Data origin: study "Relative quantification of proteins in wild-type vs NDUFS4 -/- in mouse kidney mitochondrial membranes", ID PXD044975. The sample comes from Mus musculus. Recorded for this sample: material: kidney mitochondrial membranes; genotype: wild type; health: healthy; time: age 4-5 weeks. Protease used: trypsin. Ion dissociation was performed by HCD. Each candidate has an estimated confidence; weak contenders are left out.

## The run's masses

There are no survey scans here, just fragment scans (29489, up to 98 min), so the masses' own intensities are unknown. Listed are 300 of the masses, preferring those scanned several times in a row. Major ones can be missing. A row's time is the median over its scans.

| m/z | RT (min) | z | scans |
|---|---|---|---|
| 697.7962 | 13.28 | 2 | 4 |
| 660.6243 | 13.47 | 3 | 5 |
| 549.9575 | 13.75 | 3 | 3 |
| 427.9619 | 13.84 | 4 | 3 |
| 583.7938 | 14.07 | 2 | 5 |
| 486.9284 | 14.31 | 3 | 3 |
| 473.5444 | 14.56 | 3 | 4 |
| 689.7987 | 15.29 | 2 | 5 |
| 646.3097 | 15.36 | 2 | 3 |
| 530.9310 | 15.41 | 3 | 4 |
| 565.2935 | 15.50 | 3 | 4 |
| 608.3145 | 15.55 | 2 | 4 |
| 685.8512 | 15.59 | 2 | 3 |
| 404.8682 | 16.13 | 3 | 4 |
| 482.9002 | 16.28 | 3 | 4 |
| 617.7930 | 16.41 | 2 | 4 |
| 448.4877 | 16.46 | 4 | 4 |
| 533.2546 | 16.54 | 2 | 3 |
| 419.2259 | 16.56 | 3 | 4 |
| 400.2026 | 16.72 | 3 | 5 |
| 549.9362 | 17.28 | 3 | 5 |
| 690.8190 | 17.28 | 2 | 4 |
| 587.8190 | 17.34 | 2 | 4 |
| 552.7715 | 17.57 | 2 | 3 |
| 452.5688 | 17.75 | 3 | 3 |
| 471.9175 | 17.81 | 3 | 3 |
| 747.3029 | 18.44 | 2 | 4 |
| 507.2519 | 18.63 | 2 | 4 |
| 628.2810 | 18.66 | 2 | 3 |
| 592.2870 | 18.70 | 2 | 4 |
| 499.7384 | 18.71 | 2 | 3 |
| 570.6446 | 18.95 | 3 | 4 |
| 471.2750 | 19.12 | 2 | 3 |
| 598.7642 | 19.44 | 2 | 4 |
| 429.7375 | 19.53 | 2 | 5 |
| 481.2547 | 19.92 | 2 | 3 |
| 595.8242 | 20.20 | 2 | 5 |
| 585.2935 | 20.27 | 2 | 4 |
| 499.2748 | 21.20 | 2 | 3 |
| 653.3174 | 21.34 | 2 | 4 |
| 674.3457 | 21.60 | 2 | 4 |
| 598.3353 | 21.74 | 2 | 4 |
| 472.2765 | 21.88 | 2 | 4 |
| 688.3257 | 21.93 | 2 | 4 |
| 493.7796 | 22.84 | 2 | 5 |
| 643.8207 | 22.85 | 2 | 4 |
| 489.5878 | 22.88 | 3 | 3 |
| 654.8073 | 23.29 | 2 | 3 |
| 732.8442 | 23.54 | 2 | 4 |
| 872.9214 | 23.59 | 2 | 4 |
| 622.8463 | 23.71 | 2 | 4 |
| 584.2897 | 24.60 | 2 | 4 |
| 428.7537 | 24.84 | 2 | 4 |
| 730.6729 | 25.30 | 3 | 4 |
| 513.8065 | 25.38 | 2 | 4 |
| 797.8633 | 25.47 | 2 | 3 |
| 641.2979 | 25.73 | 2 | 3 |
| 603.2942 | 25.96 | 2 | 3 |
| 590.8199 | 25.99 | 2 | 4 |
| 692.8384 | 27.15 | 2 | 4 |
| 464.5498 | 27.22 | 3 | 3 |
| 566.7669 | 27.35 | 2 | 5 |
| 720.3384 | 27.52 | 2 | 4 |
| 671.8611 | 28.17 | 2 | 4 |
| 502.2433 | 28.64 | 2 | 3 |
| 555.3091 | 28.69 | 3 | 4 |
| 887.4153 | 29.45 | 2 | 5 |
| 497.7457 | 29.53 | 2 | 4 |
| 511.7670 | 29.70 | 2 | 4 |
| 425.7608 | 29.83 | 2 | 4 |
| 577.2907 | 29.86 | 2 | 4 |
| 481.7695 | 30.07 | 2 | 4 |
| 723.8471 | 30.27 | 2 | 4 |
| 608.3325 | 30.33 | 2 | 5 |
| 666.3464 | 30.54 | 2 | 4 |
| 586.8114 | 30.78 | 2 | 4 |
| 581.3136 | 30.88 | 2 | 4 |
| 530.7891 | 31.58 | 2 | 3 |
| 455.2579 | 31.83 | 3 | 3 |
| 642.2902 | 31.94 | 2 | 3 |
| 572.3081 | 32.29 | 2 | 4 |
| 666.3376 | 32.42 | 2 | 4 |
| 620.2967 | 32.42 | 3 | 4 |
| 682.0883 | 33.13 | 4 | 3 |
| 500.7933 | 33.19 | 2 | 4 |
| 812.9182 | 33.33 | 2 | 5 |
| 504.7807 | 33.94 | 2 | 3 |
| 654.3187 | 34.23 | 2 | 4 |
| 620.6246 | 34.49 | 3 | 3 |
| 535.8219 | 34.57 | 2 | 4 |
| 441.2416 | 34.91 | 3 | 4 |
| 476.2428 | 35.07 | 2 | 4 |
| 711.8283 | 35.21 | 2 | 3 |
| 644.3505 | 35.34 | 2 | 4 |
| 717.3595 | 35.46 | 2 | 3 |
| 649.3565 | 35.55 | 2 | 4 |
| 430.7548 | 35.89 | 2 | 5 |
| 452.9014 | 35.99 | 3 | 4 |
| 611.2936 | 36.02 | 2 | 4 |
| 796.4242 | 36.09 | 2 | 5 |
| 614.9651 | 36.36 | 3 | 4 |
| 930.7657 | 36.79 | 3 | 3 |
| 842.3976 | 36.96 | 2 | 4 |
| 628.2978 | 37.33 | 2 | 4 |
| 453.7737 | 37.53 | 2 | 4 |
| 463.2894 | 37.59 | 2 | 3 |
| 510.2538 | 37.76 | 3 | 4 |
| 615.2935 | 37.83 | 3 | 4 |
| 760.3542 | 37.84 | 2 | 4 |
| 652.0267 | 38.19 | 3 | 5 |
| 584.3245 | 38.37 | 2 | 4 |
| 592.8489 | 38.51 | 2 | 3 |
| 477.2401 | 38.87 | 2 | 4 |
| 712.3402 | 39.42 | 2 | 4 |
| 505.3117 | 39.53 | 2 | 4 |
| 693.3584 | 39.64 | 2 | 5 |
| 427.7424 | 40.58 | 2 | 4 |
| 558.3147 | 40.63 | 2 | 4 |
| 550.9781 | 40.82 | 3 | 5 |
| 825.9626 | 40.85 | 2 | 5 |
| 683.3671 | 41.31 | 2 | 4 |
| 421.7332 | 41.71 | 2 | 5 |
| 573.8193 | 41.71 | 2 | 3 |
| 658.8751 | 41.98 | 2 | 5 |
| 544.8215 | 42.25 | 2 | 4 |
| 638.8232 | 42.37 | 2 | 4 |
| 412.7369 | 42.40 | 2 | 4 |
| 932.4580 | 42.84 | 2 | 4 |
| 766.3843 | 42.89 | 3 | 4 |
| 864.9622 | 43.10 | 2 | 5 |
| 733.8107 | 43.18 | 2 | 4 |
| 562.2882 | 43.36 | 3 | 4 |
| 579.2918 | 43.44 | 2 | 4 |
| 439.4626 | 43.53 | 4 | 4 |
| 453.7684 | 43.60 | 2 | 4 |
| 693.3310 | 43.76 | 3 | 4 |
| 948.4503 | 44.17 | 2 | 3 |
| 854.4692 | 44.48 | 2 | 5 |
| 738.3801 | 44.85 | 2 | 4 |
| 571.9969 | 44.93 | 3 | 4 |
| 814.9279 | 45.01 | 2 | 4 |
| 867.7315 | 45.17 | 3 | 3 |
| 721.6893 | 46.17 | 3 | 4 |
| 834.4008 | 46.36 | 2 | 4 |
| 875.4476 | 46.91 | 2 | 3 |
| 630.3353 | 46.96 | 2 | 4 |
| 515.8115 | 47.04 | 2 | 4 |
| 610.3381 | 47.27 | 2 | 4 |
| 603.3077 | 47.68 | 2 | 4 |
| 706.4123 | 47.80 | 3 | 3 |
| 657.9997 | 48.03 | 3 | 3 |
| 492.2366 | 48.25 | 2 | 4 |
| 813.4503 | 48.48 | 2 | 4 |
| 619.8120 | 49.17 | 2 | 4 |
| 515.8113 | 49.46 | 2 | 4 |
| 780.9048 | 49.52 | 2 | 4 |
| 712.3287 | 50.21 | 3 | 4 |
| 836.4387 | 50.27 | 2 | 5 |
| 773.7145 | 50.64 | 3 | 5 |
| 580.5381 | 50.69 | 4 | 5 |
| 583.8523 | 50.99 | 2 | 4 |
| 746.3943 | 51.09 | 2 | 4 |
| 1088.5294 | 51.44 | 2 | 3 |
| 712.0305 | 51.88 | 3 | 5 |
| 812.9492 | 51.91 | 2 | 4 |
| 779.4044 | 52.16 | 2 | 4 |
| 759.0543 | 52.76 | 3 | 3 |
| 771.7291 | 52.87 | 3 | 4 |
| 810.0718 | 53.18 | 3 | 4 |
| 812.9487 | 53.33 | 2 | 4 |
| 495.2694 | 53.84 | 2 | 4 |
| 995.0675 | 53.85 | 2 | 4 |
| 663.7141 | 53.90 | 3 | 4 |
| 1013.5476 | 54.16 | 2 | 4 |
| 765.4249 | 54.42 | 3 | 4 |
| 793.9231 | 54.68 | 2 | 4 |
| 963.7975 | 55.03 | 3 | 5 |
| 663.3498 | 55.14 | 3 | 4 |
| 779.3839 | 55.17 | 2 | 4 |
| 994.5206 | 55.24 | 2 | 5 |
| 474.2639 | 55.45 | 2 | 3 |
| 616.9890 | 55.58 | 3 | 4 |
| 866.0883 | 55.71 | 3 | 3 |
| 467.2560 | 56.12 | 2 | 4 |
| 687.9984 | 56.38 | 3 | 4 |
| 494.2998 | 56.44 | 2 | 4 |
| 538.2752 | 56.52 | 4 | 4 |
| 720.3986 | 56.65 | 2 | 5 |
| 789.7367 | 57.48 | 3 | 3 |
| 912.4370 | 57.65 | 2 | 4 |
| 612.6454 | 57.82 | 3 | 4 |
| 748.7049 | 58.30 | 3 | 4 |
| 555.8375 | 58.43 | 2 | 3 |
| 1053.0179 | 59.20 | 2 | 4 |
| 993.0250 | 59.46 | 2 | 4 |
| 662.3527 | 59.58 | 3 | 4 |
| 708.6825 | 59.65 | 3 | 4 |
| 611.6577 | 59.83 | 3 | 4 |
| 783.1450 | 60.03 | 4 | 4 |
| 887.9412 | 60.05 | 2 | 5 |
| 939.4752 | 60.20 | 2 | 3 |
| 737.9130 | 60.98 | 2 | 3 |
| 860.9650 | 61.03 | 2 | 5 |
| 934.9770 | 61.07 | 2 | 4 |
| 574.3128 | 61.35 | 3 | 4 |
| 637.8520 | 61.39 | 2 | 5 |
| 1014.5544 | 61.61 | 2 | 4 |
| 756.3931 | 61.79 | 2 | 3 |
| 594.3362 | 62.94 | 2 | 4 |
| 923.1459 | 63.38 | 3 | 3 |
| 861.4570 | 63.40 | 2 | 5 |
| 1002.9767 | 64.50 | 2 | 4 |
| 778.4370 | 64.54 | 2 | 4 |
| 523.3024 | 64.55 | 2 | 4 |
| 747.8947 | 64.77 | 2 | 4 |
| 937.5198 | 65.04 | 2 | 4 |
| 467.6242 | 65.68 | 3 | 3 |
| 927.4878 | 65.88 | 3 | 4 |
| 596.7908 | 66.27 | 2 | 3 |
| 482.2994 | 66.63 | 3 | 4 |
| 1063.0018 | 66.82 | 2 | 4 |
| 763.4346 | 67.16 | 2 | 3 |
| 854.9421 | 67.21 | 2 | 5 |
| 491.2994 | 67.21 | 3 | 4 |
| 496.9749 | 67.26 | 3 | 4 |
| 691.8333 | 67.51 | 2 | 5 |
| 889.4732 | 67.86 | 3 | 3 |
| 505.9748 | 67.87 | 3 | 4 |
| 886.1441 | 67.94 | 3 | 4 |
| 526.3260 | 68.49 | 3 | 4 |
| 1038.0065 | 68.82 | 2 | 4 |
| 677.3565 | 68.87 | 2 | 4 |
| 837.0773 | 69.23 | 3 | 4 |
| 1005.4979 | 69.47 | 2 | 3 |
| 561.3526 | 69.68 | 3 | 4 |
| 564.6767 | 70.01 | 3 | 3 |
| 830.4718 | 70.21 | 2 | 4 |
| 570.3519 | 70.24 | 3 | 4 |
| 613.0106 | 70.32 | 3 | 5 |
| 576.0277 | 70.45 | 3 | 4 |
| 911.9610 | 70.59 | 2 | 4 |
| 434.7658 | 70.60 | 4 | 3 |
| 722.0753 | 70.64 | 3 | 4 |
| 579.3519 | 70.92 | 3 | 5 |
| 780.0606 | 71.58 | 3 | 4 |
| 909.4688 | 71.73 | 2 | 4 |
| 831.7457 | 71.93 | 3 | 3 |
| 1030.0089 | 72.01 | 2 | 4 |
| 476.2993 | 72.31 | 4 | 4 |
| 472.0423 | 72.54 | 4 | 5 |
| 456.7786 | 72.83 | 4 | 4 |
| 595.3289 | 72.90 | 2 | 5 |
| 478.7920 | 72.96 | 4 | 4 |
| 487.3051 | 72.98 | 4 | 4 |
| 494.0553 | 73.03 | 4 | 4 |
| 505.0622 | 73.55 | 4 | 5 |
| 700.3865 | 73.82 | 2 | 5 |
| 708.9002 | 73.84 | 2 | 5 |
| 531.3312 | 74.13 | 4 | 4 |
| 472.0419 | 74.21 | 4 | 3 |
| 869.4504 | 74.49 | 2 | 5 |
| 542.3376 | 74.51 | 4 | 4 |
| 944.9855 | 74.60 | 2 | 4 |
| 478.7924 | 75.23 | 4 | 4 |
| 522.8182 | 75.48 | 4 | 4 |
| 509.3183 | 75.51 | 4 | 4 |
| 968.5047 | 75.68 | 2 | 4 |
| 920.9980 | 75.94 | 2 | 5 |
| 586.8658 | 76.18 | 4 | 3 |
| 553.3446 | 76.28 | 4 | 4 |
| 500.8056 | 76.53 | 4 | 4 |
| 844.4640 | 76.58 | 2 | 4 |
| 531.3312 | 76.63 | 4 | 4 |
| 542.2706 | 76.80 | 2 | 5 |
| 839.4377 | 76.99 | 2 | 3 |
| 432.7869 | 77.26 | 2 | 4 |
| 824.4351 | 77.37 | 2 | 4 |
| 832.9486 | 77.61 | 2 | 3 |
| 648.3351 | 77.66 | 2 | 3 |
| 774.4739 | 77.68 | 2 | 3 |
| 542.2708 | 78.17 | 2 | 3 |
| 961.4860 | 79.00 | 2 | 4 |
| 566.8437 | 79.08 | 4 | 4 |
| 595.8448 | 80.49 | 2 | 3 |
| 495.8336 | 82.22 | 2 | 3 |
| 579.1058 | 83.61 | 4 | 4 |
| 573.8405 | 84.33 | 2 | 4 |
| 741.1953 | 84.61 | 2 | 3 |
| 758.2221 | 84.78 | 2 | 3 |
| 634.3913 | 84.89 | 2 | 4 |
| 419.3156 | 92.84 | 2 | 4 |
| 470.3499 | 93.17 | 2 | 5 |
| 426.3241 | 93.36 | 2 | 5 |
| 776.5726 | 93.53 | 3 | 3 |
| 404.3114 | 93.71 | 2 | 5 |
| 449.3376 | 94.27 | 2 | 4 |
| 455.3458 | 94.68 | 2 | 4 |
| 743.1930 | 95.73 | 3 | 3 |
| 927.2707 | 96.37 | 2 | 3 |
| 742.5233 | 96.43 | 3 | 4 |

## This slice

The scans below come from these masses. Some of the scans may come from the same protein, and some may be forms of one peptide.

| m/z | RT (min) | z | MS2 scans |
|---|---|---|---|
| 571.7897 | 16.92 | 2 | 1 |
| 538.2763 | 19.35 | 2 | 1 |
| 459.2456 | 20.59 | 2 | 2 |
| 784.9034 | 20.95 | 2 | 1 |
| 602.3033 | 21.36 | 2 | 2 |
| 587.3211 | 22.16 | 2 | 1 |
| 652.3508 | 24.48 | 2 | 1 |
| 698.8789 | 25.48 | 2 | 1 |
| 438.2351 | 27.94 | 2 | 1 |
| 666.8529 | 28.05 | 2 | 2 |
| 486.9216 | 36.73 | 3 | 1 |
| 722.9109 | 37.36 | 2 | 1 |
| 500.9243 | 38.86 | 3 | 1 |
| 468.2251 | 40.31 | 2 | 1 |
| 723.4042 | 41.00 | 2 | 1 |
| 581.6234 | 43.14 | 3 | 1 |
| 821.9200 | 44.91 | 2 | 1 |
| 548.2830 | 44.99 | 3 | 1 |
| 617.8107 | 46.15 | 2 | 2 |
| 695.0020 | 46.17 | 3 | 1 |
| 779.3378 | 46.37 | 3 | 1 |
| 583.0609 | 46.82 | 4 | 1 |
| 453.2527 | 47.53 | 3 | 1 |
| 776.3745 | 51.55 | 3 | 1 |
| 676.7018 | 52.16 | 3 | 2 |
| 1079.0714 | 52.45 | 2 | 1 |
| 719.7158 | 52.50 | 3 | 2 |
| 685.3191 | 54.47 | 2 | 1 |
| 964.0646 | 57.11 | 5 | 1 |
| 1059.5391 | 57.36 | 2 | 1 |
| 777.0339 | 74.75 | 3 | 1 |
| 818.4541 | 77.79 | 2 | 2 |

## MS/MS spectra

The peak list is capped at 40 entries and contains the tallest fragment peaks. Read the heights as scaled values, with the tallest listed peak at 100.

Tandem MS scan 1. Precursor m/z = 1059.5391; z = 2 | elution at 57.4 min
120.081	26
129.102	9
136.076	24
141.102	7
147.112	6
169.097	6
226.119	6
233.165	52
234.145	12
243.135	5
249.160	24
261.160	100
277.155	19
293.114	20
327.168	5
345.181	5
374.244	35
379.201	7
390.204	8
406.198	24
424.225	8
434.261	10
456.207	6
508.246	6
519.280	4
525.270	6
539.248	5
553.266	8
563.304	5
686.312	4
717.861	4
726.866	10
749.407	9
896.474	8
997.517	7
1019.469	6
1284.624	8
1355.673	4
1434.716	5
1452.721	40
Assignments: F immonium at 120.081, y1-H2O at 129.102, Y immonium at 136.076, int. PA-CO at 141.102, y1 at 147.112, int. PA at 169.097, int. PAG at 226.119, a2 at 233.165, y2 at 234.145, int. LY-CO at 249.160, b2 at 261.160, int. LY at 277.155, int. YE at 293.114, int. PAGT at 327.168, b3 at 374.244, int. LYE at 406.198, int. FLY at 424.225, y4 at 434.261, int. PAGTE at 456.207, int. FLYE at 553.266, y5 at 563.304, y14-H2O²⁺ at 717.861, y14²⁺ at 726.866, y7 at 749.407, y8 at 896.474, y9 at 997.517, y12 at 1284.624, y13 at 1355.673, y14-H2O at 1434.716, y14 at 1452.721
Peptide: LFLYEPAGTETFSVESISK
Confidence: confident
Other contenders: n/a
Source protein: N-acyl-aromatic-L-amino acid amidohydrolase (carboxylate-forming) (Acy3, Q91XE4)

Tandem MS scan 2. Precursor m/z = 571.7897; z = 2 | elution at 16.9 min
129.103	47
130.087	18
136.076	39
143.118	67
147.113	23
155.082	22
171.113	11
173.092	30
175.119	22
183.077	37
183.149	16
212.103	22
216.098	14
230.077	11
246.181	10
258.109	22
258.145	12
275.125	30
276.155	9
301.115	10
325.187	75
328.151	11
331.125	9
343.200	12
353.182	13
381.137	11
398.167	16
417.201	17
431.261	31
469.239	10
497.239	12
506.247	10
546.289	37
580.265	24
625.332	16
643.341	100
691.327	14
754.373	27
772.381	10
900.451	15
Assignments: y1-H2O at 129.103, y1-NH3 at 130.087, y1 at 147.113, a2 at 173.092, b2-H2O at 183.077, y2 at 246.181, b3 at 258.109, int. N[Deamidated]GQ at 301.115, b4-H2O at 353.182, int. PN[Deamidated]GQ at 398.167, y4 at 431.261, int. PN[Deamidated]GQV at 497.239, y5 at 546.289, y6 at 643.341, y7-H2O at 754.373, y7 at 772.381
Peptide: EAGIEPN[Deamidated]GQVK
Confidence: confident
Other contenders: n/a
Source protein: Calmodulin-like protein 4 (Calml4, Q91WQ9)

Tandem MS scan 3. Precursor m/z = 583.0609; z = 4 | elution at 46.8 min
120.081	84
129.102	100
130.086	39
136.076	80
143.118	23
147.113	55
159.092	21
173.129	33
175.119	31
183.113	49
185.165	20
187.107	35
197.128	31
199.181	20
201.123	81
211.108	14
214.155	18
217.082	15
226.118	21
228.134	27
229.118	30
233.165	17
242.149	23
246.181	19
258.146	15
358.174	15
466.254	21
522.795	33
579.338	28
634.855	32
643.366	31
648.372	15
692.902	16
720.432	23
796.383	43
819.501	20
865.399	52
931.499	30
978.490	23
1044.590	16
Assignments: F immonium at 120.081, y1-H2O at 129.102, y1-NH3 at 130.086, y1 at 147.113, a2 at 201.123, b2-H2O at 211.108, int. QL-CO at 214.155, int. VQ at 228.134, b2 at 229.118, int. QL at 242.149, y2-H2O at 258.146, int. DKN at 358.174, y8²⁺ at 466.254, y9²⁺ at 522.795, y10²⁺ at 579.338, y11-NH3²⁺ at 634.855, y11²⁺ at 643.366, y12²⁺ at 692.902, b7-H2O at 796.383, y8 at 931.499, y9 at 1044.590
Peptide: EVLDKNDMVQLLGPRPFTEK
Confidence: fairly confident
Other contenders: n/a
Source protein: Mitochondrial inner membrane m-AAA protease component AFG3L2 (Afg3l2, Q8JZQ2)

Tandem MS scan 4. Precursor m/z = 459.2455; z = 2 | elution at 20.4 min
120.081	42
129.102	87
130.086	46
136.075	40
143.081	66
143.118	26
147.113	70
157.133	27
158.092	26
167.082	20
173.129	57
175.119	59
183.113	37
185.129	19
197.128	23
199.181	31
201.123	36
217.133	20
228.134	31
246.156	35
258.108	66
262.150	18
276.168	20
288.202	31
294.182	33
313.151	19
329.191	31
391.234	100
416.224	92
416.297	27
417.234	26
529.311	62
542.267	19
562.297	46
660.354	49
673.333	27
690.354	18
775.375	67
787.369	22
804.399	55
Assignments: F immonium at 120.081, y1-H2O at 129.102, y1-NH3 at 130.086, y1 at 147.113, b2 at 228.134, y2 at 294.182, y3 at 391.234, y5 at 562.297, y6-NH3 at 673.333, y6 at 690.354, y7-NH3 at 787.369, y7 at 804.399
Peptide: INQGNPFK
Confidence: confident
Other contenders: n/a
Source protein: Glycine N-acyltransferase-like protein Keg1 (Keg1, Q9DCY0)

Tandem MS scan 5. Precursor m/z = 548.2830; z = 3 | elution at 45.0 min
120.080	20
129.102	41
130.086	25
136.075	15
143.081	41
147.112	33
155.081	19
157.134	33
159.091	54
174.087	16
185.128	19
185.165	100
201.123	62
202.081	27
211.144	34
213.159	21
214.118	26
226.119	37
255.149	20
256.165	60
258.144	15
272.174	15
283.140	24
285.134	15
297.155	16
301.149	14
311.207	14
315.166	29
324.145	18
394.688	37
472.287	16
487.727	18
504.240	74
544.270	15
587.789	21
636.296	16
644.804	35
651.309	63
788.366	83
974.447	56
Assignments: F immonium at 120.080, y1-H2O at 129.102, y1-NH3 at 130.086, b2 at 143.081, y1 at 147.112, int. AL-CO at 157.134, W immonium at 159.091, int. NS-CO at 174.087, int. AL at 185.128, int. LV-CO at 185.165, int. SL at 201.123, int. NS at 202.081, int. LV at 213.159, int. VN at 214.118, b3 at 256.165, y2-H2O at 258.144, int. VNS-H2O at 283.140, int. HF at 285.134, int. NSL-H2O at 297.155, int. VNS at 301.149, int. NSL at 315.166, int. WH at 324.145, y7²⁺ at 394.688, y8²⁺ at 487.727, y5 at 504.240, y9²⁺ at 544.270, y10²⁺ at 587.789, y11-NH3²⁺ at 636.296, y11²⁺ at 644.804, y6 at 651.309, y7 at 788.366, y8 at 974.447
Peptide: AALVNSLWHFGGNEK
Confidence: confident
Other contenders: n/a
Source protein: Glycine N-acyltransferase-like protein Keg1 (Keg1, Q9DCY0)

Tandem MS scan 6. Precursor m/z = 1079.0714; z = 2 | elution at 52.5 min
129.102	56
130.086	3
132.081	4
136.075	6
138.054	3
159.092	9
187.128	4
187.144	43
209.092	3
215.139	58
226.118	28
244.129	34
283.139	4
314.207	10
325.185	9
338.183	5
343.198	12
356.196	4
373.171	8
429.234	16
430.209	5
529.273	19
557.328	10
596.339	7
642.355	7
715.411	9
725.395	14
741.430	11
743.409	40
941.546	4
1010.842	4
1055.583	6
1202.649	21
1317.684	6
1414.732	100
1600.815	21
Assignments: W immonium at 159.092, a2 at 187.144, b2 at 215.139, int. PQ at 226.118, int. DK at 244.129, b3 at 314.207, int. VDK at 343.198, y3 at 373.171, b4 at 429.234, int. DKW at 430.209, y4 at 529.273, b5 at 557.328, y5 at 642.355, a6 at 715.411, b6-H2O at 725.395, y6 at 741.430, b6 at 743.409, y8 at 941.546, y9 at 1055.583, y10 at 1202.649, y11 at 1317.684, y12 at 1414.732, y13 at 1600.815
Peptide: TLVDKWPDFNTVVIRPQE
Confidence: confident
Other contenders: n/a
Source protein: Glycine N-acyltransferase-like protein Keg1 (Keg1, Q9DCY0)

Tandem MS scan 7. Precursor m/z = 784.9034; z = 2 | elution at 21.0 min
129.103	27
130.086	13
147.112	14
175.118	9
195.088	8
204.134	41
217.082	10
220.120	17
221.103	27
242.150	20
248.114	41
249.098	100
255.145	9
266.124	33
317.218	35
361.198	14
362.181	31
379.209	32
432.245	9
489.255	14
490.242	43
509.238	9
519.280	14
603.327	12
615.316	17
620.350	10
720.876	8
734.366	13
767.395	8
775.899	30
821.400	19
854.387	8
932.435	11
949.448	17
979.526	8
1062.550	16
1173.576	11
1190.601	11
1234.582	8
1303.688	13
Assignments: y1-H2O at 129.103, y1-NH3 at 130.086, y1 at 147.112, y2 at 204.134, int. LQ at 242.150, b2-H2O at 248.114, b2-NH3 at 249.098, b2 at 266.124, y3 at 317.218, b3-H2O at 361.198, b3-NH3 at 362.181, b3 at 379.209, y4 at 432.245, b4-H2O at 489.255, b4-NH3 at 490.242, y5 at 519.280, b5-NH3 at 603.327, b5 at 620.350, y13²⁺ at 720.876, y7 at 734.366, parent-H2O²⁺ at 775.899, y8 at 821.400, y9-NH3 at 932.435, y10 at 1062.550, y11-NH3 at 1173.576, y11 at 1190.601, b11-H2O at 1234.582, y12 at 1303.688
Peptide: QHLQIQSSQSDLGK
Confidence: confident
Other contenders: n/a
Source protein: Glycine N-acyltransferase-like protein Keg1 (Keg1, Q9DCY0)

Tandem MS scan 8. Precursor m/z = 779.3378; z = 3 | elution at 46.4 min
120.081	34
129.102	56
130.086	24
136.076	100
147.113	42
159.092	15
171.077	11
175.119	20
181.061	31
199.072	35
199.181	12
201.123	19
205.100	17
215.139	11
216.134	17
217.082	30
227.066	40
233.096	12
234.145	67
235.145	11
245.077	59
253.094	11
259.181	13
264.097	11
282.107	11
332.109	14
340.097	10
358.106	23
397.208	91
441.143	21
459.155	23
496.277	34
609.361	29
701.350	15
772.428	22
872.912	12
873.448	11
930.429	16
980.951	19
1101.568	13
Assignments: y1-H2O at 129.102, y1-NH3 at 130.086, Y immonium at 136.076, y1 at 147.113, int. MT-CO at 205.100, y2-H2O at 216.134, a2 at 217.082, b2-H2O at 227.066, int. MT at 233.096, y2 at 234.145, b2 at 245.077, int. DH at 253.094, int. TDD at 332.109, b3-H2O at 358.106, y3 at 397.208, b4-H2O at 459.155, y4 at 496.277, y5 at 609.361, y11²⁺ at 701.350, y6 at 772.428, y14²⁺ at 872.912, y15²⁺ at 930.429, y16²⁺ at 980.951, y9 at 1101.568
Peptide: EDMTDDLDHYNNTYLVYSK
Confidence: confident
Other contenders: n/a
Source protein: Glycine N-acyltransferase-like protein Keg1 (Keg1, Q9DCY0)

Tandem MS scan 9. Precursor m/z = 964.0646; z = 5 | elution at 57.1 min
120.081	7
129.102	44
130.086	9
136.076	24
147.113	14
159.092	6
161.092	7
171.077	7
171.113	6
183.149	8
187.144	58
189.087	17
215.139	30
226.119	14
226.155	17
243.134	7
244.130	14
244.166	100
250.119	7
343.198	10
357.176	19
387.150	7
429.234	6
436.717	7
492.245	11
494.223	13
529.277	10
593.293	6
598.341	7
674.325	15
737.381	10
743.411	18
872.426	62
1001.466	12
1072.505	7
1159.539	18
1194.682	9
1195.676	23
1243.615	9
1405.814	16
Assignments: F immonium at 120.081, y1-H2O at 129.102, y1-NH3 at 130.086, Y immonium at 136.076, y1 at 147.113, W immonium at 159.092, a2 at 187.144, b2 at 215.139, int. PQ at 226.119, y2-H2O at 226.155, int. DK at 244.130, y2 at 244.166, int. VDK at 343.198, int. QEE at 387.150, b4 at 429.234, int. NTYL at 492.245, int. YSKD at 494.223, int. VDKW at 529.277, y6 at 737.381, b6 at 743.411, b22³⁺ at 872.426
Peptide: TLVDKWPDFNTVVIRPQEEDMTDDLDHYNNTYLVYSKDPK isolated at M+2
Confidence: tentative
Other contenders: TLVDKWPDFN[Deamidated]TVVIRPQEEDMTDDLDHYNNTYLVYSKDPK isolated at M+1 [doubtful]; TLVDKWPDFNTVVIRPQEEDMTDDLDHYN[Deamidated]NTYLVYSKDPK isolated at M+1 [doubtful]; TLVDKWPDFNTVVIRPQEEDMTDDLDHYNN[Deamidated]TYLVYSKDPK isolated at M+1 [doubtful]
Source protein: Glycine N-acyltransferase-like protein Keg1 (Keg1, Q9DCY0), if the peptide is right

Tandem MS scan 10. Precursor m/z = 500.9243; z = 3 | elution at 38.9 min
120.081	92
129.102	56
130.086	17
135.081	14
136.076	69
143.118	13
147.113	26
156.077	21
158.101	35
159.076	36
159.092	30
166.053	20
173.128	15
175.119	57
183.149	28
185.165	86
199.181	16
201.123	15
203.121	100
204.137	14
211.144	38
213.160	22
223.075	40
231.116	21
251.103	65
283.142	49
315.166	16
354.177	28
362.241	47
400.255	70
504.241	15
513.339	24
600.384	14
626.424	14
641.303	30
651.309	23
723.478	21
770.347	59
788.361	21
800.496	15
Relative to scan 5, this peptide measures about 142.08 Da lighter. Shared peaks include that scan's y1, y5, y6 and y7.
Assignments: F immonium at 120.081, y1-H2O at 129.102, y1-NH3 at 130.086, y1 at 147.113, W immonium at 159.092, a2 at 185.165, b2 at 213.160, int. NSL at 315.166, y5 at 504.241, y6 at 651.309, y7 at 788.361
Peptide: LVNSLWHFGGNEK
Confidence: fairly confident
Other contenders: n/a
Source protein: Glycine N-acyltransferase-like protein Keg1 (Keg1, Q9DCY0)

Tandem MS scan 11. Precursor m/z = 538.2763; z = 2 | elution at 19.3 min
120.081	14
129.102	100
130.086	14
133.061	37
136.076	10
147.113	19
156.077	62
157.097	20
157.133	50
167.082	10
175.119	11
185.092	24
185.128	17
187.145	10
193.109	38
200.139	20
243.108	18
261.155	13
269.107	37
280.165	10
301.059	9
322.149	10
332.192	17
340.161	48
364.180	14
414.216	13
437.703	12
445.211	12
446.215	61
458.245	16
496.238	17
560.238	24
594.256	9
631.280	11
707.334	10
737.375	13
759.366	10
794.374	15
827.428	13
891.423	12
Assignments: y1 at 133.061, a2 at 157.133, b2 at 185.128, y2 at 261.155, y3 at 332.192, y8-CH4SO²⁺ at 414.216, y8-NH3²⁺ at 437.703, int. PSLM[Oxidation] at 445.211, y8²⁺ at 446.215, int. PSLM[Oxidation]D at 560.238, y5 at 594.256, y6 at 707.334, y7 at 794.374, y8-CH4SO at 827.428, y8 at 891.423
Peptide: LAPSLM[Oxidation]DAKN
Confidence: confident
Other contenders: n/a
Source protein: Glycine N-acyltransferase-like protein Keg1 (Keg1, Q9DCY0)

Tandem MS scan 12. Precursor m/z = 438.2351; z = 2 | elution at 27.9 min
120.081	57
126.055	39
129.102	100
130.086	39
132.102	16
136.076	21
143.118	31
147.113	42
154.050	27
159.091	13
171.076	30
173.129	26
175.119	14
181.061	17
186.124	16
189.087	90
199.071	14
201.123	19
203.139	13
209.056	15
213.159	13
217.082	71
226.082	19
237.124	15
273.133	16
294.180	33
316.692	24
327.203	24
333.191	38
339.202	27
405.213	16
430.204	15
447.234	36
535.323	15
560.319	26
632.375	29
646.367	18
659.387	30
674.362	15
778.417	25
Assignments: y1-H2O at 129.102, y1-NH3 at 130.086, y1 at 147.113, W immonium at 159.091, a2 at 189.087, b2-H2O at 199.071, b2 at 217.082, int. VIN at 327.203, y2 at 333.191, y3-NH3 at 430.204, y3 at 447.234, y4 at 560.319, y5 at 659.387
Peptide: SEVINWK
Confidence: confident
Other contenders: n/a
Source protein: Glycine N-acyltransferase-like protein Keg1 (Keg1, Q9DCY0) (or a close relative)

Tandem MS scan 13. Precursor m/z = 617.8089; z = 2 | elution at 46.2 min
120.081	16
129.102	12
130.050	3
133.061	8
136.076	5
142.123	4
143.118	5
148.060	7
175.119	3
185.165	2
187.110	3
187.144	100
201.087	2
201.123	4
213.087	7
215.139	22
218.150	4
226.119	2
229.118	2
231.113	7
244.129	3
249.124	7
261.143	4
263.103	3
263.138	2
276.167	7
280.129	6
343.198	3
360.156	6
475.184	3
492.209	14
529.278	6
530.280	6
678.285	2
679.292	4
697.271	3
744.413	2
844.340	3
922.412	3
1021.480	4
Relative to scan 6, this peptide measures about 922.52 Da lighter. Recurring here: that scan's b2. Shifted by that mass: that scan's y9 to 133.061 (y1 here), y10 to 280.129 (y2 here), y12 to 492.209 (y4 here), y13 to 678.285 (y5 here).
Assignments: F immonium at 120.081, y1 at 133.061, a2 at 187.144, int. PD at 213.087, b2 at 215.139, int. DK at 244.129, y2-NH3 at 263.103, y2 at 280.129, int. VDK at 343.198, int. PDF at 360.156, y4-NH3 at 475.184, y4 at 492.209, int. VDKW at 529.278, y5 at 678.285
Peptide: TLVDKWPDFN
Confidence: confident
Other contenders: n/a
Source protein: Glycine N-acyltransferase-like protein Keg1 (Keg1, Q9DCY0)

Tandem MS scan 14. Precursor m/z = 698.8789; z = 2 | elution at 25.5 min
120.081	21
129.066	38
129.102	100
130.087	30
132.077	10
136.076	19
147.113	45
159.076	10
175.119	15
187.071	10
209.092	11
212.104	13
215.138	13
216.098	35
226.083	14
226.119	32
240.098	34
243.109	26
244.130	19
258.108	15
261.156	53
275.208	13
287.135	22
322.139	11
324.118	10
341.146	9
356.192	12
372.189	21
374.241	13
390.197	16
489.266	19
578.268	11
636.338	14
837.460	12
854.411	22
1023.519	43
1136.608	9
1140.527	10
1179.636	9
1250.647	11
Assignments: y1-H2O at 129.102, y1-NH3 at 130.087, y1 at 147.113, b2-NH3 at 226.083, b2 at 243.109, y2-NH3 at 244.130, y2 at 261.156, b3 at 356.192, y3 at 374.241, y4 at 489.266, b7 at 837.460, b9 at 1023.519, b10 at 1136.608, b11 at 1250.647
Peptide: NQLLRPDADLNK
Confidence: confident
Other contenders: n/a
Source protein: Dipeptidase 1 (Dpep1, P31428)

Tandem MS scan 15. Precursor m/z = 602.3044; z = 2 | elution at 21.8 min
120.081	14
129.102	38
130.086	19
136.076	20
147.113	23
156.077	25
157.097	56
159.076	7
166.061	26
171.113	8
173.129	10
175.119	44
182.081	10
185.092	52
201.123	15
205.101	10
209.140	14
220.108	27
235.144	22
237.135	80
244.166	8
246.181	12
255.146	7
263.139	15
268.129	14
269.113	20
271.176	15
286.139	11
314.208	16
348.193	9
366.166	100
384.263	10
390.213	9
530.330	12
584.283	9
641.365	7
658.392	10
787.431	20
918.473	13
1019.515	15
Assignments: y1-H2O at 129.102, y1-NH3 at 130.086, y1 at 147.113, a2 at 157.097, b2 at 185.092, y2 at 246.181, b3-H2O at 268.129, b3 at 286.139, y5 at 530.330, y6-NH3 at 641.365, y6 at 658.392, y7 at 787.431, y8 at 918.473, y9 at 1019.515
Peptide: SPTMEQGNIVK
Confidence: confident
Other contenders: n/a
Source protein: Pyruvate dehydrogenase protein X component, mitochondrial (Pdhx, Q8BKZ9)

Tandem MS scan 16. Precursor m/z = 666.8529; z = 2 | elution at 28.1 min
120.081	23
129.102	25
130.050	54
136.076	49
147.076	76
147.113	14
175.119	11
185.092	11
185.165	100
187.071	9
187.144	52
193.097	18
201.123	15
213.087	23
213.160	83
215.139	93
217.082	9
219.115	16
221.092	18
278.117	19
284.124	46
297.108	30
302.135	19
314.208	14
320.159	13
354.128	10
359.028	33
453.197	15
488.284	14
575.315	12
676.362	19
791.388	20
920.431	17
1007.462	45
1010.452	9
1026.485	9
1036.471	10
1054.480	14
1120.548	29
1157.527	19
Assignments: y1-H2O at 129.102, y1 at 147.113, a2 at 185.165, b2 at 213.160, int. LLS at 314.208, y5 at 488.284, y6 at 575.315, y7 at 676.362, y8 at 791.388, y9 at 920.431, y10 at 1007.462, y11 at 1120.548
Peptide: VLLSEDTSGGNIK
Confidence: confident
Other contenders: n/a
Source protein: Isoform 1 of Natural resistance-associated macrophage protein 2 (Slc11a2, P49282-2) (or a close relative)

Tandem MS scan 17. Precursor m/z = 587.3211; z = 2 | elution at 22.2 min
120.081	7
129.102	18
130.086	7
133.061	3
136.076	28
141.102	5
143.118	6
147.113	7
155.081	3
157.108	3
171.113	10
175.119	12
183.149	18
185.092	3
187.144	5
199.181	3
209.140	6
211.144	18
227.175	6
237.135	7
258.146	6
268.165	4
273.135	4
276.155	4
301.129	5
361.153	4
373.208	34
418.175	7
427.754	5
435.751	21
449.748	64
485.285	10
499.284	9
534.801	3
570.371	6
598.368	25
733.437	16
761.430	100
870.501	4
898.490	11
Assignments: Y immonium at 136.076, int. VA-CO at 143.118, int. VA at 171.113, int. LI-CO at 199.181, int. HV-CO at 209.140, int. LI at 227.175, int. HV at 237.135, y3-H2O at 258.146, int. YH-CO at 273.135, y3 at 276.155, int. YH at 301.129, b7²⁺ at 449.748, b4 at 485.285, b8²⁺ at 499.284, b9²⁺ at 534.801, a5 at 570.371, b5 at 598.368, a6 at 733.437, b6 at 761.430, a7 at 870.501, b7 at 898.490
Peptide: RQSLIYHVAS
Confidence: confident
Other contenders: n/a
Source protein: Glycine N-acyltransferase-like protein Keg1 (Keg1, Q9DCY0)

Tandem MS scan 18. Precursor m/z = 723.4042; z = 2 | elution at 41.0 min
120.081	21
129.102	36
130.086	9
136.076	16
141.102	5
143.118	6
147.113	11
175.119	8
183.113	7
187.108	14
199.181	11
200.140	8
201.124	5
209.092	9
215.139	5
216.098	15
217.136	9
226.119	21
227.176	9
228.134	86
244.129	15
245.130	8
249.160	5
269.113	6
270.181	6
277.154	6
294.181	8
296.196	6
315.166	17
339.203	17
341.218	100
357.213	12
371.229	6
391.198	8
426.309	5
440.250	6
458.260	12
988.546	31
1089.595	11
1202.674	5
Assignments: F immonium at 120.081, y1-H2O at 129.102, y1-NH3 at 130.086, y1 at 147.113, b2-H2O at 226.119, b2 at 244.129, y2-NH3 at 277.154, y2 at 294.181, b3-H2O at 339.203, b3 at 357.213, b4-H2O at 440.250, b4 at 458.260, y8 at 988.546, y9 at 1089.595, y10 at 1202.674
Peptide: N[Deamidated]KLTPLDQQLFK
Confidence: fairly confident
Other contenders: n/a
Source protein: Glycine N-acyltransferase-like protein Keg1 (Keg1, Q9DCY0)

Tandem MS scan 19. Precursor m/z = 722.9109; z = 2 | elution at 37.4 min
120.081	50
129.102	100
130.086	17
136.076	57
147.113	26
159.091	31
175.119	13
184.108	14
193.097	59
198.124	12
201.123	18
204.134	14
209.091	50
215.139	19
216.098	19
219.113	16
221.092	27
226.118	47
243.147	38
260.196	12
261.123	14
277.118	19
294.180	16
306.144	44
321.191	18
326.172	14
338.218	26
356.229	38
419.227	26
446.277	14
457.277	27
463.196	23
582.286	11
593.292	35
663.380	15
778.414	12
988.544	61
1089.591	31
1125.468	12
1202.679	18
Compared with scan 18, the neutral mass is about 0.99 Da lighter. The peaks in common include scan 18's y1, y2, y8, y9 and y10. Moved by the same mass: that scan's b2 to 243.147, b3 to 356.229, b4 to 457.277.
Assignments: F immonium at 120.081, y1-H2O at 129.102, y1-NH3 at 130.086, y1 at 147.113, b2-NH3 at 226.118, b2 at 243.147, y2 at 294.180, int. PLD at 326.172, b3-H2O at 338.218, b3 at 356.229, b4 at 457.277, int. PLDQQ at 582.286, y5 at 663.380, y6 at 778.414, y8 at 988.544, y9 at 1089.591, y10 at 1202.679
Peptide: NKLTPLDQQLFK
Confidence: confident
Other contenders: n/a
Source protein: Glycine N-acyltransferase-like protein Keg1 (Keg1, Q9DCY0)

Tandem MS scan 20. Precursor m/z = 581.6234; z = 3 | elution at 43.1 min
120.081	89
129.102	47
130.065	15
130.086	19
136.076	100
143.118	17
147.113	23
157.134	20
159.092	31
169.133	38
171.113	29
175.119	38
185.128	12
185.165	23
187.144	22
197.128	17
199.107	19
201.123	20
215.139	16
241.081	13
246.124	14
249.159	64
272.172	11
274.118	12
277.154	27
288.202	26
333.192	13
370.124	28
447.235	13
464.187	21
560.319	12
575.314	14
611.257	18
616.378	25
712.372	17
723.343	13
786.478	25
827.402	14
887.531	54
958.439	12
Assignments: W immonium at 159.092, a2 at 171.113, y1 at 175.119, b2 at 199.107, y2 at 288.202, y5 at 575.314, y6 at 712.372, y12²⁺ at 723.343, y7 at 827.402, y8 at 958.439
Peptide: TPVSWTLMDHTGELR
Confidence: confident
Other contenders: n/a
Source protein: Glycine N-acyltransferase-like protein Keg1 (Keg1, Q9DCY0)

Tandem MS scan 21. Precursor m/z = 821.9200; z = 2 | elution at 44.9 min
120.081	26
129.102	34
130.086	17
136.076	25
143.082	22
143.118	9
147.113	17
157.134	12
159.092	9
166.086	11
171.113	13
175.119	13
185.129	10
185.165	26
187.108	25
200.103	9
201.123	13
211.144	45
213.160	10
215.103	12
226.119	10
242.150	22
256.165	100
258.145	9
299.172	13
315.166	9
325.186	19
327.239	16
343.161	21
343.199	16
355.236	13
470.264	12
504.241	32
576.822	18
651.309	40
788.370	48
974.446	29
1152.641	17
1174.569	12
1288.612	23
Same neutral mass as scan 5, in a different charge state and at about the same time. Shared peaks include scan 5's b2, b3, y1, y5, y6, y7 and y8.
Assignments: F immonium at 120.081, y1-H2O at 129.102, y1-NH3 at 130.086, b2 at 143.082, y1 at 147.113, int. AL-CO at 157.134, W immonium at 159.092, int. AL at 185.129, int. LV-CO at 185.165, int. SL at 201.123, int. LV at 213.160, b3 at 256.165, y2-H2O at 258.145, int. NSL at 315.166, a4 at 327.239, b4 at 355.236, y5 at 504.241, y6 at 651.309, y7 at 788.370, y8 at 974.446, y10 at 1174.569, y11 at 1288.612
Peptide: AALVNSLWHFGGNEK
Confidence: confident
Other contenders: n/a
Source protein: Glycine N-acyltransferase-like protein Keg1 (Keg1, Q9DCY0)

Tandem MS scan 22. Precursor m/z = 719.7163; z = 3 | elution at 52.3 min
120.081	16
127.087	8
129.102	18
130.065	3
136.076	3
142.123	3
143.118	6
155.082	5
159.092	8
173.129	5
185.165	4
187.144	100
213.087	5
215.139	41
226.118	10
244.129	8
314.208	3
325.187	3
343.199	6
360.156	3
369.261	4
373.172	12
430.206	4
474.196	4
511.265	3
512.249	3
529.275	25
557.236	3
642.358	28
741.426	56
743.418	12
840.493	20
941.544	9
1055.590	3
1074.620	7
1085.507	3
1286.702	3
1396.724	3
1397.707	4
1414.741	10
The same neutral mass as scan 6, at another charge and at about the same time. Recurring here: that scan's b6, y3, y4, y5, y6, y8, y9 and y12.
Assignments: F immonium at 120.081, W immonium at 159.092, a2 at 187.144, int. PD at 213.087, b2 at 215.139, int. PQ at 226.118, int. DK at 244.129, b3 at 314.208, int. VDK at 343.199, int. PDF at 360.156, int. VIR at 369.261, y3 at 373.172, int. DKW at 430.206, int. PDFN at 474.196, y4-H2O at 511.265, y4-NH3 at 512.249, y4 at 529.275, y5 at 642.358, y6 at 741.426, b6 at 743.418, y7 at 840.493, y8 at 941.544, y9 at 1055.590, y12-H2O at 1396.724, y12-NH3 at 1397.707, y12 at 1414.741
Peptide: TLVDKWPDFNTVVIRPQE
Confidence: confident
Other contenders: n/a
Source protein: Glycine N-acyltransferase-like protein Keg1 (Keg1, Q9DCY0)

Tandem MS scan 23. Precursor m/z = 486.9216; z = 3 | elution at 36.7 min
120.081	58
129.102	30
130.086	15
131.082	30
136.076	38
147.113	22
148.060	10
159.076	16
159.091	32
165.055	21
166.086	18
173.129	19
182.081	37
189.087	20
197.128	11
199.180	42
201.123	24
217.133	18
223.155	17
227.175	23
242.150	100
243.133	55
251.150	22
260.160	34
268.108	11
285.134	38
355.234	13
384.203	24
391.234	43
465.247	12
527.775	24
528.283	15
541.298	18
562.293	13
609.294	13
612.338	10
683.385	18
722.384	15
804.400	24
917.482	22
Against scan 4, the neutral mass is about 541.27 Da heavier. The peaks in common include scan 4's y1, y3, y5 and y7.
Assignments: F immonium at 120.081, y1-H2O at 129.102, y1-NH3 at 130.086, a2 at 131.082, y1 at 147.113, b2 at 159.076, int. VFH at 384.203, y3 at 391.234, y9²⁺ at 527.775, y5 at 562.293, y7 at 804.400, y8 at 917.482
Peptide: GTVFHINQGNPFK
Confidence: confident
Other contenders: n/a
Source protein: Glycine N-acyltransferase-like protein Keg1 (Keg1, Q9DCY0)

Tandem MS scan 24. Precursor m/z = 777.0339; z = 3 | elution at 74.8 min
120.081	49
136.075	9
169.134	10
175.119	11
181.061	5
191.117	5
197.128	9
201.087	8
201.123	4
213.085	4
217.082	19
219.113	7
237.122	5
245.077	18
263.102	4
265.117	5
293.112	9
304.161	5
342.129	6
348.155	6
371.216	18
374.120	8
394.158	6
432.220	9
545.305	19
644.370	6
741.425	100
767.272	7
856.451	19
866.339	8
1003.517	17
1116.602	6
Assignments: F immonium at 120.081, Y immonium at 136.075, int. PV-CO at 169.134, y1 at 175.119, int. FA-CO at 191.117, int. PV at 197.128, int. AE at 201.087, int. DP at 213.085, a2 at 217.082, int. FA at 219.113, int. TY-CO at 237.122, b2 at 245.077, int. FD at 263.102, int. TY at 265.117, int. YE at 293.112, y2 at 304.161, int. FAE at 348.155, y6²⁺ at 371.216, b3 at 374.120, int. ETY at 394.158, y3 at 432.220, y4 at 545.305, y5 at 644.370, y6 at 741.425, b6 at 767.272, y7 at 856.451, b7 at 866.339, y8 at 1003.517, y9 at 1116.602
Peptide: DEETYEVFAELFDPVIQER
Confidence: confident
Other contenders: n/a
Source protein: Creatine kinase U-type, mitochondrial (Ckmt1, P30275)

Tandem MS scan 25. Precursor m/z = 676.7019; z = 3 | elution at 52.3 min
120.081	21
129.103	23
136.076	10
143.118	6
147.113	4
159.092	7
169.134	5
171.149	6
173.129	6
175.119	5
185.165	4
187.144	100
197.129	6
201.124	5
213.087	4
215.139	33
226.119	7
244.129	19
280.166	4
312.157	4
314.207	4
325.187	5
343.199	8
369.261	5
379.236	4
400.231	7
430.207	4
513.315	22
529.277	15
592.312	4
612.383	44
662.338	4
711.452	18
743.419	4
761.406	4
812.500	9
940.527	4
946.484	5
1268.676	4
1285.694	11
Against scan 22, this peptide measures about 129.04 Da lighter. Shared peaks include scan 22's b2 and b3. Shifted by that mass: that scan's y3 to 244.129 (y2 here), y4 to 400.231 (y3 here), y5 to 513.315 (y4 here), y6 to 612.383 (y5 here), y7 to 711.452 (y6 here).
Assignments: F immonium at 120.081, W immonium at 159.092, int. TV-CO at 173.129, a2 at 187.144, b2-H2O at 197.129, int. TV at 201.124, int. PD at 213.087, b2 at 215.139, y2-H2O at 226.119, y2 at 244.129, b3 at 314.207, int. VDK at 343.199, int. VIR at 369.261, y3 at 400.231, int. DKW at 430.207, y4 at 513.315, int. VDKW at 529.277, y5 at 612.383, y6 at 711.452, y7 at 812.500, y11-NH3 at 1268.676, y11 at 1285.694
Peptide: TLVDKWPDFNTVVIRPQ
Confidence: confident
Other contenders: n/a
Source protein: Glycine N-acyltransferase-like protein Keg1 (Keg1, Q9DCY0)

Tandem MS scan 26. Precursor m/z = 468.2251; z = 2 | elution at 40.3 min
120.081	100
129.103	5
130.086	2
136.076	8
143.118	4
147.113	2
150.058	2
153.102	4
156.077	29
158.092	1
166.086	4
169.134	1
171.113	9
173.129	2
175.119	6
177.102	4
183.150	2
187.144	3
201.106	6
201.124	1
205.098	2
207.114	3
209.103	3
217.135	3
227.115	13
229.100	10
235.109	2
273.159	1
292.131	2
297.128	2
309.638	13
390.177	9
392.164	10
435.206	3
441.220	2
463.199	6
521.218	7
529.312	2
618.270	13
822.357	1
Assignments: F immonium at 120.081, Y immonium at 136.076, a2 at 143.118, b2-H2O at 153.102, y1 at 156.077, b2 at 171.113, int. GF-CO at 177.102, int. PM-CO at 201.106, int. GF at 205.098, int. YA-CO at 207.114, y2-H2O at 209.103, y2 at 227.115, int. PM at 229.100, int. YA at 235.109, y5²⁺ at 309.638, y3 at 390.177, int. PMY at 392.164, int. PMYA at 463.199, y4 at 521.218, y5 at 618.270, y7 at 822.357
Peptide: LGFPMYAH
Confidence: confident
Other contenders: n/a
Source protein: Glycine N-acyltransferase-like protein Keg1 (Keg1, Q9DCY0)

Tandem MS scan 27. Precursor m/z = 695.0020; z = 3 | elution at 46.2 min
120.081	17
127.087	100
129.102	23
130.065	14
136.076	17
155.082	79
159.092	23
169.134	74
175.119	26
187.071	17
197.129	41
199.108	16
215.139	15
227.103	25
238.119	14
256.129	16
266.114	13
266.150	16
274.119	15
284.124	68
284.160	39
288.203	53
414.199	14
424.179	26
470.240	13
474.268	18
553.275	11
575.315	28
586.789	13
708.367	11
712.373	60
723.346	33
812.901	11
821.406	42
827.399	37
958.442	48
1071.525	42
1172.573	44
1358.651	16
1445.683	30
Against scan 20, the neutral mass is about 340.14 Da heavier. Recurring here: that scan's y1, y2, y5, y6, y7, y8 and y12²⁺.
Assignments: a2 at 127.087, b2 at 155.082, W immonium at 159.092, int. PV-CO at 169.134, y1 at 175.119, int. EG at 187.071, int. PV at 197.129, int. TP at 199.108, int. TL at 215.139, int. PE at 227.103, a3 at 256.129, b3-H2O at 266.114, int. PVS-H2O at 266.150, int. SW at 274.119, b3 at 284.124, int. PVS at 284.160, y2 at 288.203, y7²⁺ at 414.199, b5-H2O at 424.179, int. PVSW at 470.240, y4 at 474.268, y5 at 575.315, y10²⁺ at 586.789, y6 at 712.373, y12²⁺ at 723.346, y14²⁺ at 821.406, y7 at 827.399, y8 at 958.442, y9 at 1071.525, y10 at 1172.573, y11 at 1358.651, y12 at 1445.683
Peptide: GPEGTPVSWTLMDHTGELR
Confidence: confident
Other contenders: n/a
Source protein: Glycine N-acyltransferase-like protein Keg1 (Keg1, Q9DCY0)

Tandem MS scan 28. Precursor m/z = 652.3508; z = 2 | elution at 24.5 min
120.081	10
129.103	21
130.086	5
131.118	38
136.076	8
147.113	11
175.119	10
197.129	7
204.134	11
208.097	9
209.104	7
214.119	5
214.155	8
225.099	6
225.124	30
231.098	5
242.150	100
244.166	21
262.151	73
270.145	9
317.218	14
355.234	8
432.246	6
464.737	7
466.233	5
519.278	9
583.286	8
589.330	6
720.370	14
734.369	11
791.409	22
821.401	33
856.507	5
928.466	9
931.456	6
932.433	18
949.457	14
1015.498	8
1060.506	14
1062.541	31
Compared with scan 7, this peptide measures about 265.11 Da lighter. The peaks in common include scan 7's y1, y2, y3, y4, y5, y7, y8 and y10.
Assignments: y1-H2O at 129.103, y1-NH3 at 130.086, y1 at 147.113, y2 at 204.134, a2 at 214.155, b2-NH3 at 225.124, b2 at 242.150, y3 at 317.218, b3 at 355.234, y4 at 432.246, y5 at 519.278, y7 at 734.369, y8 at 821.401, y9-H2O at 931.456, y9-NH3 at 932.433, y9 at 949.457, y10 at 1062.541
Peptide: LQIQSSQSDLGK
Confidence: fairly confident
Other contenders: n/a
Source protein: Glycine N-acyltransferase-like protein Keg1 (Keg1, Q9DCY0)

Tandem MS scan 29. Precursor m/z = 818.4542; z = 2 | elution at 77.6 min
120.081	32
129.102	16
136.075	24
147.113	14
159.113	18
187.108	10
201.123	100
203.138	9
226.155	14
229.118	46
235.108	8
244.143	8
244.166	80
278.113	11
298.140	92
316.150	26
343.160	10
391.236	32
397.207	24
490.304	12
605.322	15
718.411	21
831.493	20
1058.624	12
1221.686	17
Assignments: F immonium at 120.081, y1-H2O at 129.102, Y immonium at 136.075, y1 at 147.113, int. SV-CO at 159.113, int. SV at 187.108, a2 at 201.123, y2-H2O at 226.155, b2 at 229.118, y2 at 244.166, int. YN at 278.113, b3-H2O at 298.140, b3 at 316.150, y3 at 391.236, b4-H2O at 397.207, y4 at 490.304, y5 at 605.322, y6 at 718.411, y7 at 831.493, y9 at 1058.624, y10 at 1221.686
Peptide: DLSVYNLLLDVFPK
Confidence: confident
Other contenders: n/a
Source protein: Evolutionarily conserved signaling intermediate in Toll pathway, mitochondrial (Ecsit, Q9QZH6)

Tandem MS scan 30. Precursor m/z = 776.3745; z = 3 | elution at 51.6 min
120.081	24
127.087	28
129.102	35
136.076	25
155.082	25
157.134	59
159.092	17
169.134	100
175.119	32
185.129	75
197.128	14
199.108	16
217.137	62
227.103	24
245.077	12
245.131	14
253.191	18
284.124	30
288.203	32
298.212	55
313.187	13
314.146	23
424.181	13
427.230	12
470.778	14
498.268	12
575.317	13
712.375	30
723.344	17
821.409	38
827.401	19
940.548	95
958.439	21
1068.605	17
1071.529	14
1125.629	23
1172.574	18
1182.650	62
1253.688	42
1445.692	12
Compared with scan 27, this peptide measures about 244.12 Da heavier. The peaks in common include that scan's y6, y7, y8, y9, y10, y12, y12²⁺ and y14²⁺.
Assignments: W immonium at 159.092, y1 at 175.119, a2 at 217.137, b2 at 245.131, int. GPE at 284.124, y2 at 288.203, y5 at 575.317, y6 at 712.375, y12²⁺ at 723.344, y14²⁺ at 821.409, y7 at 827.401, y8 at 958.439, y9 at 1071.529, y10 at 1172.574, y12 at 1445.692
Peptide: IMGPEGTPVSWTLMDHTGELR
Confidence: confident
Other contenders: n/a
Source protein: Glycine N-acyltransferase-like protein Keg1 (Keg1, Q9DCY0)

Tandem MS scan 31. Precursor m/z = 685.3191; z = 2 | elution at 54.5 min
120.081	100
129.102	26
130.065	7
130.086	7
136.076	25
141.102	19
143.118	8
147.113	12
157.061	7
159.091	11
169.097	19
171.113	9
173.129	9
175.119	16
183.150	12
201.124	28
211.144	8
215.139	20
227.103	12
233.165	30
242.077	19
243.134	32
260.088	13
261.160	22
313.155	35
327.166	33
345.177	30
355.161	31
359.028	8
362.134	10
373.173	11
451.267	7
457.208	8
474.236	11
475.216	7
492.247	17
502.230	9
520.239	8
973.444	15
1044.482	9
Assignments: F immonium at 120.081, Y immonium at 136.076, y1 at 175.119, a2 at 201.124, y3 at 451.267, y7 at 973.444, y8 at 1044.482
Peptide: DLPAFEMDIYR
Confidence: tentative
Other contenders: n/a
Source protein: N-acyl-aromatic-L-amino acid amidohydrolase (carboxylate-forming) (Acy3, Q91XE4), if the peptide is right

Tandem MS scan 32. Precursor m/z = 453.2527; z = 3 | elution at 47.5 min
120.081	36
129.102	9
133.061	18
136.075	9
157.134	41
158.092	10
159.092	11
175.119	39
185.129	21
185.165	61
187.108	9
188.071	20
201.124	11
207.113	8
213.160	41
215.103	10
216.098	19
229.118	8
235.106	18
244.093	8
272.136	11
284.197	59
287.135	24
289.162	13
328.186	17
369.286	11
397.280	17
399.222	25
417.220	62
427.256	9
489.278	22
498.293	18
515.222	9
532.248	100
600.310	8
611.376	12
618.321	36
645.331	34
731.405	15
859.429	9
Assignments: y1-NH3 at 158.092, y1 at 175.119, b2 at 216.098, b3 at 287.135, y4 at 489.278, y5-H2O at 600.310, y5 at 618.321, y6 at 731.405
Peptide: SQALQVLENSLR
Confidence: confident
Other contenders: n/a
Source protein: Glycine N-acyltransferase-like protein Keg1 (Keg1, Q9DCY0)

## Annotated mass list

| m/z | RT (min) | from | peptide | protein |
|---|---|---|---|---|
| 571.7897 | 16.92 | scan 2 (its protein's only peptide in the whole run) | EAGIEPN[Deamidated]GQVK | Calml4 (rests on one peptide) |
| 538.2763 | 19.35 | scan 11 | LAPSLM[Oxidation]DAKN | Keg1 |
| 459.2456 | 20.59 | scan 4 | INQGNPFK | Keg1 |
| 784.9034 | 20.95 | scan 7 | QHLQIQSSQSDLGK | Keg1 |
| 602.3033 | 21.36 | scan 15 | SPTMEQGNIVK | Pdhx |
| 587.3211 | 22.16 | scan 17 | RQSLIYHVAS | Keg1 |
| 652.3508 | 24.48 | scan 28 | LQIQSSQSDLGK | Keg1 |
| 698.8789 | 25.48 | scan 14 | NQLLRPDADLNK | Dpep1 |
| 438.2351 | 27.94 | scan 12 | SEVINWK | Keg1 (or a close relative) |
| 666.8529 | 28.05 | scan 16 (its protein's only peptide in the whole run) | VLLSEDTSGGNIK | Slc11a2 (or a close relative) (rests on one peptide) |
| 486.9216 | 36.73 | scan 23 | GTVFHINQGNPFK | Keg1 |
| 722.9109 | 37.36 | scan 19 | NKLTPLDQQLFK | Keg1 |
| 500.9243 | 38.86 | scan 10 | LVNSLWHFGGNEK | Keg1 |
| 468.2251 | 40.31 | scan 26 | LGFPMYAH | Keg1 |
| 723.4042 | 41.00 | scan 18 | N[Deamidated]KLTPLDQQLFK | Keg1 |
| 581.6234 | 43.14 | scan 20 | TPVSWTLMDHTGELR | Keg1 |
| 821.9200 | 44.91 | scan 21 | AALVNSLWHFGGNEK | Keg1 |
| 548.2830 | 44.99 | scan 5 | AALVNSLWHFGGNEK | Keg1 |
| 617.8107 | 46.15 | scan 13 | TLVDKWPDFN | Keg1 |
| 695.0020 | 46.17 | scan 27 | GPEGTPVSWTLMDHTGELR | Keg1 |
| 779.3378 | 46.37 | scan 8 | EDMTDDLDHYNNTYLVYSK | Keg1 |
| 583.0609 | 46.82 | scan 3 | EVLDKNDMVQLLGPRPFTEK | Afg3l2 |
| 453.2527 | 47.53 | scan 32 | SQALQVLENSLR | Keg1 |
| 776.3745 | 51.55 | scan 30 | IMGPEGTPVSWTLMDHTGELR | Keg1 |
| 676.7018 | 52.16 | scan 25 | TLVDKWPDFNTVVIRPQ | Keg1 |
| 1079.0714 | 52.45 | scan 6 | TLVDKWPDFNTVVIRPQE | Keg1 |
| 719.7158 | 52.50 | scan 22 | TLVDKWPDFNTVVIRPQE | Keg1 |
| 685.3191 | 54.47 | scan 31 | DLPAFEMDIYR (uncertain) | Acy3, if the peptide is right |
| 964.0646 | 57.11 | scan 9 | TLVDKWPDFNTVVIRPQEEDMTDDLDHYNNTYLVYSKDPK isolated at M+2 (only a guess) | Keg1, if the peptide is right |
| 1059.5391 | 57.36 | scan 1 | LFLYEPAGTETFSVESISK | Acy3 |
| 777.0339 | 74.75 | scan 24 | DEETYEVFAELFDPVIQER | Ckmt1 |
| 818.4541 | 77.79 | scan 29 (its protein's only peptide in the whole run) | DLSVYNLLLDVFPK | Ecsit (rests on one peptide) |

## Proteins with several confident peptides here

- Scans 4, 5, 6, 7, 8, 10, 11, 12, 13, 17, 18, 19, 20, 21, 22, 23, 25, 26, 27, 28, 30 and 32: 19 peptides of Glycine N-acyltransferase-like protein Keg1 (Keg1, Q9DCY0). These scans cover residues 7-18, 29-41, 44-80, 92-112, 142-151, 157-168, 177-191, 208-228, 238-247 and 256-263 of its 295 residues. 1 of the peptides could also come from a close relative. Scan 9 may belong here too.